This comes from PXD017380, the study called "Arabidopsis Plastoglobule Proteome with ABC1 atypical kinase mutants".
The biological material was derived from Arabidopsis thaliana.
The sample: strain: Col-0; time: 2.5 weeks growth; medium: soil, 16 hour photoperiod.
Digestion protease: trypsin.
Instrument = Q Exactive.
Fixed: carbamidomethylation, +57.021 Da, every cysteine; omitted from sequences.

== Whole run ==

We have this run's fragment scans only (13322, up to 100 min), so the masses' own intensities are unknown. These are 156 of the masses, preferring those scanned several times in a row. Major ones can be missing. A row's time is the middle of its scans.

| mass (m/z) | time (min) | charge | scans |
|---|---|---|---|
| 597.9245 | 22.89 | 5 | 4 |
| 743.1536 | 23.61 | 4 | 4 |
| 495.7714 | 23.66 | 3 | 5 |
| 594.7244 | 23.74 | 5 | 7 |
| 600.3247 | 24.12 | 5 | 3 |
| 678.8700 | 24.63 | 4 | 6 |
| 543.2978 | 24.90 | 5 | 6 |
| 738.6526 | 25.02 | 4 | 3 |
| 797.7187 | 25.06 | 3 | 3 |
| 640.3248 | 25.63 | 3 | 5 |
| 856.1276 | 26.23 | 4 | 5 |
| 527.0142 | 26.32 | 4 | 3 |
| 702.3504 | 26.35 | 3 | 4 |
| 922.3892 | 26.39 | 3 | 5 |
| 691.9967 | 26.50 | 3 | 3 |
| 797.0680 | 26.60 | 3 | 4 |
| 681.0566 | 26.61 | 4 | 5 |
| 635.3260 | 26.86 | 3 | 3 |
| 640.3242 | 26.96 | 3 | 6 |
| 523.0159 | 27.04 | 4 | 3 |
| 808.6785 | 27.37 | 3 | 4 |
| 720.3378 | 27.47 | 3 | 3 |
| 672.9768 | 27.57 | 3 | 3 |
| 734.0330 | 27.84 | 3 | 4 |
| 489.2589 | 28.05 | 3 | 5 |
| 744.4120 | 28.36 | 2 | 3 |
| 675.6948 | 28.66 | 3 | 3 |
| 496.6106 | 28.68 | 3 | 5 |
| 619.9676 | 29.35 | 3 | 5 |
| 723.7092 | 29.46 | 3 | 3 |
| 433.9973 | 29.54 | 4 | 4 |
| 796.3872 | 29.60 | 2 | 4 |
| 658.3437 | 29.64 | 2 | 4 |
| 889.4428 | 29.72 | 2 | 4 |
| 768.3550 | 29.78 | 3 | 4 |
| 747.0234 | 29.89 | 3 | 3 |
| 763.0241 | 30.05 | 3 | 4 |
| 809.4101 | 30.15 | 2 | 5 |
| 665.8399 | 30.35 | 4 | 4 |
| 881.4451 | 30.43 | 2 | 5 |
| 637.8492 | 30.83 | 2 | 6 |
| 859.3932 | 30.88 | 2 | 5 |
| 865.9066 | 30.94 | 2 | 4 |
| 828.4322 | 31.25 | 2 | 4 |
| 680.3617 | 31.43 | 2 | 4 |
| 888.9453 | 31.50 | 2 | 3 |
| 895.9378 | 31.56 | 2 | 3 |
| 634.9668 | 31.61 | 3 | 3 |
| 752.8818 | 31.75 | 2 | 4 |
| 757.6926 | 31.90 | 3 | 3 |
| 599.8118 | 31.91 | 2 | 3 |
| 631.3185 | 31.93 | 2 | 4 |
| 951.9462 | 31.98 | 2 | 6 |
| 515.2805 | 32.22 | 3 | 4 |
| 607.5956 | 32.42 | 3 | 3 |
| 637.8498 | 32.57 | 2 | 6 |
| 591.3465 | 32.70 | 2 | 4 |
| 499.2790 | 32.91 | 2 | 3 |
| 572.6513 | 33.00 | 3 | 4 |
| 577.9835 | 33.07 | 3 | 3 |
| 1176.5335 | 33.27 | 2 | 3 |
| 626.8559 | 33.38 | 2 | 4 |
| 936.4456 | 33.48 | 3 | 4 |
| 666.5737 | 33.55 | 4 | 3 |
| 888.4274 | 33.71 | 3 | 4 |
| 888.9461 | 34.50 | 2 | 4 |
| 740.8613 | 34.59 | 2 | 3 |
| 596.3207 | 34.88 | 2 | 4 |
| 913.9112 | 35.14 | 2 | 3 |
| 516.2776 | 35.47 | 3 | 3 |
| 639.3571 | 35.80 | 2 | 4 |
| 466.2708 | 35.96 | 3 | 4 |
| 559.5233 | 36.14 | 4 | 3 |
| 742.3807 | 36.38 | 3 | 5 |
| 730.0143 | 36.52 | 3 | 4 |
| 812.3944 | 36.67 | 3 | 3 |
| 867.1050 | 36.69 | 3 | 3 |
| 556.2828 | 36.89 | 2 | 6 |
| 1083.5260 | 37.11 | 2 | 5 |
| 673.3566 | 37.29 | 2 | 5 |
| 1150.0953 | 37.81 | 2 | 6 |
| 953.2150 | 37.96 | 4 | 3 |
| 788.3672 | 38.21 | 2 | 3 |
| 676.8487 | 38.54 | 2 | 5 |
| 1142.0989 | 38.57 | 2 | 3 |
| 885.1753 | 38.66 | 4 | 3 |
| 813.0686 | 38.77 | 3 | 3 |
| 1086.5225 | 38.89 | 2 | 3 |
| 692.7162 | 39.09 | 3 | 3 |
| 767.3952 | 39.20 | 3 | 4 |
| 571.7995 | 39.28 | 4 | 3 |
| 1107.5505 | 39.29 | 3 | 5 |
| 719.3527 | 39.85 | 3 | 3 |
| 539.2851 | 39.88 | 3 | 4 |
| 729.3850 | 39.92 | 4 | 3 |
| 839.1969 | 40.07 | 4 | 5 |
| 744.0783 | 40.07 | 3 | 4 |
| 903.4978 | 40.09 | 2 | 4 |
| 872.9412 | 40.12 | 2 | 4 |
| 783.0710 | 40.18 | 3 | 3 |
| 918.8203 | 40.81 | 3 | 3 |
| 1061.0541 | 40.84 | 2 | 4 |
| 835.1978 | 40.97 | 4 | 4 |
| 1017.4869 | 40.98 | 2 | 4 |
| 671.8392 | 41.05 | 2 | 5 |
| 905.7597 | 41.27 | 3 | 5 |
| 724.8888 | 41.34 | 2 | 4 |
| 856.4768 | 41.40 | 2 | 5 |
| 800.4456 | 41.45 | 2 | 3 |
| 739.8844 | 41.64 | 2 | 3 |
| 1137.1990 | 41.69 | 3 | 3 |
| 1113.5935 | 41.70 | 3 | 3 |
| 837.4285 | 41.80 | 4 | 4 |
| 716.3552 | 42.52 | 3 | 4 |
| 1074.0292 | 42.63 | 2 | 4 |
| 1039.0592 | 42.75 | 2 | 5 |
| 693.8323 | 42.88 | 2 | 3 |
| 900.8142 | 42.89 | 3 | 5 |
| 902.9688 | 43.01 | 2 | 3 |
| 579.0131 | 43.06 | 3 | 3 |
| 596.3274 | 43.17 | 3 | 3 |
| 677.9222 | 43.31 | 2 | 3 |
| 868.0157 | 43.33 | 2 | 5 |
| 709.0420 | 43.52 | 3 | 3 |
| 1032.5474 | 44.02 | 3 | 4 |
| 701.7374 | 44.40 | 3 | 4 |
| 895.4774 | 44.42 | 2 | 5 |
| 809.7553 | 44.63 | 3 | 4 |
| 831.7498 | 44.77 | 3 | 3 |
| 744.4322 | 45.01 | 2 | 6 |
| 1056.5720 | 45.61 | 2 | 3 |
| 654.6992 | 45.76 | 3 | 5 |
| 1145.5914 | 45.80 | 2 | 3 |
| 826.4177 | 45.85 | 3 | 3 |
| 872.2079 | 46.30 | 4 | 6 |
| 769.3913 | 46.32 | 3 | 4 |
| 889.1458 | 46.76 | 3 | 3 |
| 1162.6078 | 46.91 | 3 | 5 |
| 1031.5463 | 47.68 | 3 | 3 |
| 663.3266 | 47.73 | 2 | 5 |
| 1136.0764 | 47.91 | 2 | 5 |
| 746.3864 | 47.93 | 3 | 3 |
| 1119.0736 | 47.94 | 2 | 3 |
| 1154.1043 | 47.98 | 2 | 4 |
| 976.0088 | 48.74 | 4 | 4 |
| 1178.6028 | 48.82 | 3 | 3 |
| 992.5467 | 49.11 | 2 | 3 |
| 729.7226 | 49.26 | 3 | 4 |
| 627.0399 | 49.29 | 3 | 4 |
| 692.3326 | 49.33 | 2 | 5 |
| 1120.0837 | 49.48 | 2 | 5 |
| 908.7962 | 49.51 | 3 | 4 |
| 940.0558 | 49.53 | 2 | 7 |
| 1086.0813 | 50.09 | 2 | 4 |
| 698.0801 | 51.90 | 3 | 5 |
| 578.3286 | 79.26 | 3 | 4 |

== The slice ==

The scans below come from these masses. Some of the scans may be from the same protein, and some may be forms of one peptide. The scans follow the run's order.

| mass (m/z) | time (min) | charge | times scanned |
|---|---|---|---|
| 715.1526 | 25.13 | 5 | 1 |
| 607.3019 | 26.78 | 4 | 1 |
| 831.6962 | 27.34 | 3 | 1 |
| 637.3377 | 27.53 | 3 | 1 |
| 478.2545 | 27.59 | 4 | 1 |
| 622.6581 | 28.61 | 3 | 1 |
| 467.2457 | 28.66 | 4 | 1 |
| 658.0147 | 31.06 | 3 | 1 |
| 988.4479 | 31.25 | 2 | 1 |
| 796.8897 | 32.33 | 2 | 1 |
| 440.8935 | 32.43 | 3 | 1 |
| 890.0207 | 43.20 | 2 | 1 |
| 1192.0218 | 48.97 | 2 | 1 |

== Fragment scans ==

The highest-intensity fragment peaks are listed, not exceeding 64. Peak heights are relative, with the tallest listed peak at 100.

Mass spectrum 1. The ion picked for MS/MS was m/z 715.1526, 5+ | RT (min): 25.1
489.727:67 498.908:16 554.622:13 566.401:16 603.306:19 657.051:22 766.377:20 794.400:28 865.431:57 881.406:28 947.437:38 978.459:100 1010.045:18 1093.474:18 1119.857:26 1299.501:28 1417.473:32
Assignments: 978.459: y8, 489.727: y8(2+), 865.431: b25(3+), 947.437: y17(2+), 881.406: y7, 766.377: y6, 603.306: y5, 1093.474: y9
Hits:
  LNVKPSKPSKPSDNGEGGDKEQSVDPDYNLNDK (tentative, 60%)
Source protein: Protein CHUP1, chloroplastic (CHUP1, Q9LI74), if the peptide is right

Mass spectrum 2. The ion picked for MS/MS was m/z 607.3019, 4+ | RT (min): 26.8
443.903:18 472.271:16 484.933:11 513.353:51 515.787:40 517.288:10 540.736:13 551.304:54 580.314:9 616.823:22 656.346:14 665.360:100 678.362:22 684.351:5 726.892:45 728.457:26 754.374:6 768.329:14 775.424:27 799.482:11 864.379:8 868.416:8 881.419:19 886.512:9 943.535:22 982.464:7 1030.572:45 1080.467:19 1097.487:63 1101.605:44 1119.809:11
Assignments: 665.360: y13(2+), 1097.487: b10, 551.304: y11(2+), 513.353: y4, 1030.572: y10, 1101.605: y11, 515.787: y10(2+), 616.823: y12(2+), 943.535: y9, 1080.467: b10-17, 443.903: y13(3+), 472.271: y9(2+), 656.346: y13-18(2+), 540.736: b10-17(2+), 799.482: y7, 886.512: y8, 580.314: b5, 868.416: b8, 982.464: b9, 754.374: b7
Hits:
  SEILHSSNNDPMASGSASQPLKR (confident, 99%)
Source protein: H15 domain-containing protein (C24_LOCUS13037, A0A5S9XER3)

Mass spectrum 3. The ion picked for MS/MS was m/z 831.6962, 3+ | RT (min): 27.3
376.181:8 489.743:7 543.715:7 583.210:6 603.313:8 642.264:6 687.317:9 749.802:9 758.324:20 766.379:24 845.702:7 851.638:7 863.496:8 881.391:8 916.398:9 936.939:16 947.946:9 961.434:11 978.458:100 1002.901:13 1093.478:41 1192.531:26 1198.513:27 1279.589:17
Assignments: 978.458: y8, 1093.478: y9, 1198.513: y22(2+), 1192.531: y10, 766.379: y6, 758.324: b15(2+), 1279.589: y11, 1002.901: b19(2+), 961.434: y8-17, 749.802: b15-17(2+), 603.313: y5, 376.181: y3, 881.391: y7, 543.715: b11(2+), 583.210: b6-17, 642.264: b13-18(2+)
Hits:
  PSDNGEGGDKEQSVDPDYNLNDK (confident, 99%)
Source protein: Protein CHUP1, chloroplastic (CHUP1, Q9LI74)

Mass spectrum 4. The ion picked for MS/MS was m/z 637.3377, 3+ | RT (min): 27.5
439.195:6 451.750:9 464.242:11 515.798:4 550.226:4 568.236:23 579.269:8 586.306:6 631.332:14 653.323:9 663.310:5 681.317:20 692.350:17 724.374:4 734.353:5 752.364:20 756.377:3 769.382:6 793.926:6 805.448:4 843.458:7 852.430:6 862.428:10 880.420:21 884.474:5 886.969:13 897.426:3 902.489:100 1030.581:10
Assignments: 902.489: y8, 568.236: b5, 880.420: b8, 681.317: b6, 752.364: b7, 692.350: y6, 631.332: parent-18(3+), 886.969: y16(2+), 464.242: y4, 1030.581: y9, 451.750: y8(2+), 579.269: y5, 843.458: y15(2+), 439.195: b4, 852.430: a8, 793.926: y14(2+), 884.474: y8-18, 663.310: b6-18, 734.353: b7-18, 550.226: b5-18, 805.448: y7, 515.798: y9(2+)
Hits:
  HSVDEIAQKPIIDTSEK (confident, 99%)
Source protein: Probable protein phosphatase 2C 62 (At4g33500, Q93V88)

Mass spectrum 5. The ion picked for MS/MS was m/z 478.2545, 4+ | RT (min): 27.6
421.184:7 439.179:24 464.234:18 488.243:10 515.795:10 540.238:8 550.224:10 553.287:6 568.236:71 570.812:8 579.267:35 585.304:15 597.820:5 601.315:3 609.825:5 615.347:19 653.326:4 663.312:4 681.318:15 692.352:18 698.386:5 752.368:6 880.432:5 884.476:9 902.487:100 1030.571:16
The same neutral mass as scan 4, at another charge and at about the same time. The peaks in common include that scan's b7, b8, y4, y5, y6, y8, y9 and y9(2+).
Assignments: 902.487: y8, 568.236: b5, 579.267: y5, 615.347: y11(2+), 692.352: y6, 464.234: y4, 1030.571: y9, 681.318: b6, 515.795: y9(2+), 550.224: b5-18, 884.476: y8-18, 570.812: y10-18(2+), 421.184: b4-18, 752.368: b7, 553.287: b10(2+), 609.825: b11(2+), 880.432: b8, 663.312: b6-18, 653.326: a6, 601.315: b11-17(2+)
Hits:
  HSVDEIAQKPIIDTSEK (confident, 99%)
Source protein: Probable protein phosphatase 2C 62 (At4g33500, Q93V88)

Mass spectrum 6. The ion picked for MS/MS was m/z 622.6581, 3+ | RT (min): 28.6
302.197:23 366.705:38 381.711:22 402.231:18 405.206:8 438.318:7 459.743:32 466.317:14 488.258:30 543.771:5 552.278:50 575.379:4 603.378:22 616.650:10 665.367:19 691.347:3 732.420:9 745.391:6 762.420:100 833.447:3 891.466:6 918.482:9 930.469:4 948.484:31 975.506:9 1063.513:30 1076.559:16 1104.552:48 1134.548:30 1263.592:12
Assignments: 762.420: y6, 552.278: y4, 1104.552: b10, 459.743: b8(2+), 948.484: y8, 488.258: b9(2+), 1134.548: y10, 1063.513: y9, 302.197: b5(2+), 381.711: y6(2+), 603.378: b5, 665.367: y5, 402.231: b7(2+), 1076.559: a10, 466.317: b4, 1263.592: y11, 616.650: parent-18(3+), 732.420: b6, 975.506: b9, 918.482: b8, 405.206: y3, 438.318: a4, 745.391: y6-17, 891.466: y7, 543.771: b10-18(2+), 575.379: a5, 930.469: y8-18
Hits:
  IRPVHEADGEPLFETR (confident, 99%)
Source protein: Cellulose synthase-like protein E1 (CSLE1, Q8VZK9)

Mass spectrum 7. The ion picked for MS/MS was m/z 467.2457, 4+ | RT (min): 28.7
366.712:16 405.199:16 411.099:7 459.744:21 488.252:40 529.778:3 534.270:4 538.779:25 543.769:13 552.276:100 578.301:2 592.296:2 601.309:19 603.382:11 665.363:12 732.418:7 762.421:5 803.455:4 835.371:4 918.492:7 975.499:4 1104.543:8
The same neutral mass as scan 6, in a different charge state and at about the same time. Shared peaks include that scan's b8, b8(2+), b9, b9(2+), b10, y4, y5 and y6.
Assignments: 552.276: y4, 488.252: b9(2+), 459.744: b8(2+), 601.309: b11(2+), 366.712: b6(2+), 543.769: b10-18(2+), 665.363: y5, 603.382: b5, 1104.543: b10, 732.418: b6, 918.492: b8, 762.421: y6, 803.455: b7, 975.499: b9, 534.270: y4-18, 592.296: b11-18(2+)
Hits:
  IRPVHEADGEPLFETR (confident, 99%)
Source protein: Cellulose synthase-like protein E1 (CSLE1, Q8VZK9)

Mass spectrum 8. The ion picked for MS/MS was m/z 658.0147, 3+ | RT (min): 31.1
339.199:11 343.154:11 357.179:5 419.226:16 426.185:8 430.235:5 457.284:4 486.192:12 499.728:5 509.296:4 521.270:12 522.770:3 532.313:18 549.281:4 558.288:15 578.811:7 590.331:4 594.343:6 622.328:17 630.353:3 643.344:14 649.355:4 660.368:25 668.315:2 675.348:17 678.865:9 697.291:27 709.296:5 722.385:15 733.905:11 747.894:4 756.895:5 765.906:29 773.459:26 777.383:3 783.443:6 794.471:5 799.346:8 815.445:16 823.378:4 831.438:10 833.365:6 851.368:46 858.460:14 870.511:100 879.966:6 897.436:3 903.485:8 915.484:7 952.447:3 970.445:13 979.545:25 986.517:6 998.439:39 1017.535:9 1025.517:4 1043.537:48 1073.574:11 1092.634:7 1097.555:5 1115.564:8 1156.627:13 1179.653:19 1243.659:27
Assignments: 1043.537: y10, 765.906: y15(2+), 1243.659: y12, 1179.653: y12-64, 622.328: y12(2+), 815.445: y16(2+), 722.385: y14(2+), 858.460: y8, 1156.627: y11, 521.270: y5, 733.905: y15-64(2+), 678.865: y13(2+), 578.811: y11(2+), 915.484: y18(2+), 986.517: b11, 879.966: y17(2+), 783.443: y16-64(2+), 594.343: y6-64, 1097.555: b12-17, 756.895: y15-18(2+), 1025.517: y10-18, 590.331: y12-64(2+)
Hits:
  AAAEVSSLSLGQSLHGM[Oxidation]AVK (confident, 99%)
Source protein: Pentatricopeptide repeat-containing protein At2g29760, chloroplastic (PCMP-H33, O82380)

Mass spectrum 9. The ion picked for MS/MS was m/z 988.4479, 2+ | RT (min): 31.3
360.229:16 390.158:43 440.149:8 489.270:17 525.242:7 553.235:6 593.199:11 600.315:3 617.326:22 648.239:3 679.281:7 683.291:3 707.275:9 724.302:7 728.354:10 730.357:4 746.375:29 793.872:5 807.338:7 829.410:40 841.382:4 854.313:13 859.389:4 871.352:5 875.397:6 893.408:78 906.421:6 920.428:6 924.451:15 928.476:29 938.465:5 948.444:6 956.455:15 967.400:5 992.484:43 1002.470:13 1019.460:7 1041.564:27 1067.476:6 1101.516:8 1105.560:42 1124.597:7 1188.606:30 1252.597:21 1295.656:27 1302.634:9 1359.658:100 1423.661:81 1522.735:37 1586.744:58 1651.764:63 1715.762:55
Assignments: 1423.661: y12, 1586.744: y13, 1715.762: y14, 746.375: y6, 617.326: y5, 1252.597: y10, 489.270: y4, 360.229: y3, 956.455: parent-64(2+), 728.354: y6-18, 707.275: b6-17, 440.149: internal M[Oxidation]EY, 724.302: b6, 525.242: a4, 553.235: b4, 793.872: y13(2+), 859.389: y7-18, 600.315: y5-17
Hits:
  LM[Oxidation]EYGNM[Dioxidation]LVMEQENVK (leaning, 75%)
  LM[Oxidation]EYGNMLVM[Dioxidation]EQENVK (doubtful, 15%)
Too few site-determining ions to place the modification firmly.
Source protein: Ribulose bisphosphate carboxylase/oxygenase activase, chloroplastic (RCA, P10896)

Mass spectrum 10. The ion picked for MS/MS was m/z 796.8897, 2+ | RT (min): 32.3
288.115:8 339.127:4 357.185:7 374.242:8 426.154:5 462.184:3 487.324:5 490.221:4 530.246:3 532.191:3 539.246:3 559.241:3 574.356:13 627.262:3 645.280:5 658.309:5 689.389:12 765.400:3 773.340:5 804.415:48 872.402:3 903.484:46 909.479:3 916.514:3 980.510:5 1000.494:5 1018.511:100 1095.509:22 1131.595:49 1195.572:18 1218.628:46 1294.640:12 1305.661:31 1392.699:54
Assignments: 1018.511: y9, 1392.699: y13, 1131.595: y10, 804.415: y7, 1218.628: y11, 903.484: y8, 1305.661: y12, 574.356: y5, 689.389: y6, 374.242: y3, 1000.494: y9-18, 487.324: y4, 462.184: b5
Hits:
  AESSSLDVDDSLQVK (confident, 99%)
Source protein: Probable methyltransferase PMT21 (ERD3, Q94II3)

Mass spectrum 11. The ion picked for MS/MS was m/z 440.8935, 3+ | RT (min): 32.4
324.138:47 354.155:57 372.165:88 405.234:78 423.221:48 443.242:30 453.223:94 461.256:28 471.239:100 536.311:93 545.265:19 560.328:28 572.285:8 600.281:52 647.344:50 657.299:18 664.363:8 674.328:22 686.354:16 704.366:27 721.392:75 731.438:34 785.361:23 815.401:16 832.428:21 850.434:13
Assignments: 471.239: b4, 453.223: b4-18, 536.311: y4, 372.165: b3, 721.392: y6, 354.155: b3-18, 600.281: b5, 647.344: y5-17, 423.221: y3, 443.242: a4, 704.366: y6-17, 785.361: b7, 832.428: y7-18, 657.299: b6, 850.434: y7, 572.285: a5, 664.363: y5
Hits:
  HFSVEGQLEFK (confident, 99%)
Source protein: Heat shock protein 90-2 (HSP90-2, P55737) (or a close relative)

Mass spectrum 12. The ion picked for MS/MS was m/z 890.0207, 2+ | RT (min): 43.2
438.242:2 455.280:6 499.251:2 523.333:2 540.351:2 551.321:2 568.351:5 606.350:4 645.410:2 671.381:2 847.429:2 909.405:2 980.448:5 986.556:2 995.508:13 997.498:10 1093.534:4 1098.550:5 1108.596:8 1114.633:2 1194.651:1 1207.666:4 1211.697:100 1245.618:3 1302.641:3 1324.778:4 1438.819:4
Assignments: 1211.697: y10, 568.351: b5, 1438.819: y12, 1324.778: y11, 606.350: y10(2+), 1114.633: y9, 551.321: b5-17, 645.410: y5, 540.351: a5
Hits:
  LNLNIPQNNIFLLPR (fairly confident, 90%)
Source protein: DNA-directed RNA polymerase subunit beta (rpoB, P50546)

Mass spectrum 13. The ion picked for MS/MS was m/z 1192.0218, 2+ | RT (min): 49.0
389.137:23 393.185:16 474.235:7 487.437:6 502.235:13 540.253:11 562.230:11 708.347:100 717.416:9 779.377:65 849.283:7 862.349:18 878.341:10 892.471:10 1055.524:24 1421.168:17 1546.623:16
Assignments: 708.347: y6, 779.377: y7, 1055.524: y9, 862.349: b7, 393.185: y3, 502.235: b4, 540.253: y4, 892.471: y8
Hits:
  [Gln->pyro-Glu]-QYNLDNMM[Oxidation]DGFYIAPAFMDK (tentative, 60%)
  [Gln->pyro-Glu]-QYNLDNM[Oxidation]MDGFYIAPAFMDK (doubtful, 30%)
Too few site-determining ions to place the modification firmly.
Source protein: Ribulose bisphosphate carboxylase/oxygenase activase, chloroplastic (RCA, P10896)

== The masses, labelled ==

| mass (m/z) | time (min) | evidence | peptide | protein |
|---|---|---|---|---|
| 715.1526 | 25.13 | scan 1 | LNVKPSKPSKPSDNGEGGDKEQSVDPDYNLNDK (uncertain) | CHUP1, if the peptide is right |
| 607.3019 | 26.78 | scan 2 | SEILHSSNNDPMASGSASQPLKR | H15 domain-containing protein (A0A5S9XER3) |
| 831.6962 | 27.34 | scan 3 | PSDNGEGGDKEQSVDPDYNLNDK | CHUP1 |
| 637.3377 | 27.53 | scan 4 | HSVDEIAQKPIIDTSEK | At4g33500 |
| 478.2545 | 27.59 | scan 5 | HSVDEIAQKPIIDTSEK | At4g33500 |
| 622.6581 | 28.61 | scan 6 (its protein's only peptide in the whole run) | IRPVHEADGEPLFETR | CSLE1 (rests on one peptide) |
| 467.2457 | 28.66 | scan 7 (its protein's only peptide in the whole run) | IRPVHEADGEPLFETR | CSLE1 (rests on one peptide) |
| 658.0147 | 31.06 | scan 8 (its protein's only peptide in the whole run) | AAAEVSSLSLGQSLHGM[Oxidation]AVK | PCMP-H33 (rests on one peptide) |
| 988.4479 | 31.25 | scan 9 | LM[Oxidation]EYGNM[Dioxidation]LVMEQENVK (site uncertain) | RCA |
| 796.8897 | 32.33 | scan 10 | AESSSLDVDDSLQVK | ERD3 |
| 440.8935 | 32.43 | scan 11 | HFSVEGQLEFK | HSP90-2 (or a close relative) |
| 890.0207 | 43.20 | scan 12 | LNLNIPQNNIFLLPR | rpoB |
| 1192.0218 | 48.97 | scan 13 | [Gln->pyro-Glu]-QYNLDNMM[Oxidation]DGFYIAPAFMDK (site uncertain) | RCA |

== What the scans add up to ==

- Scans 9 and 13: 2 peptides of Ribulose bisphosphate carboxylase/oxygenase activase, chloroplastic (RCA, P10896). These scans cover residues 121-140 and 393-408 of its 474 residues.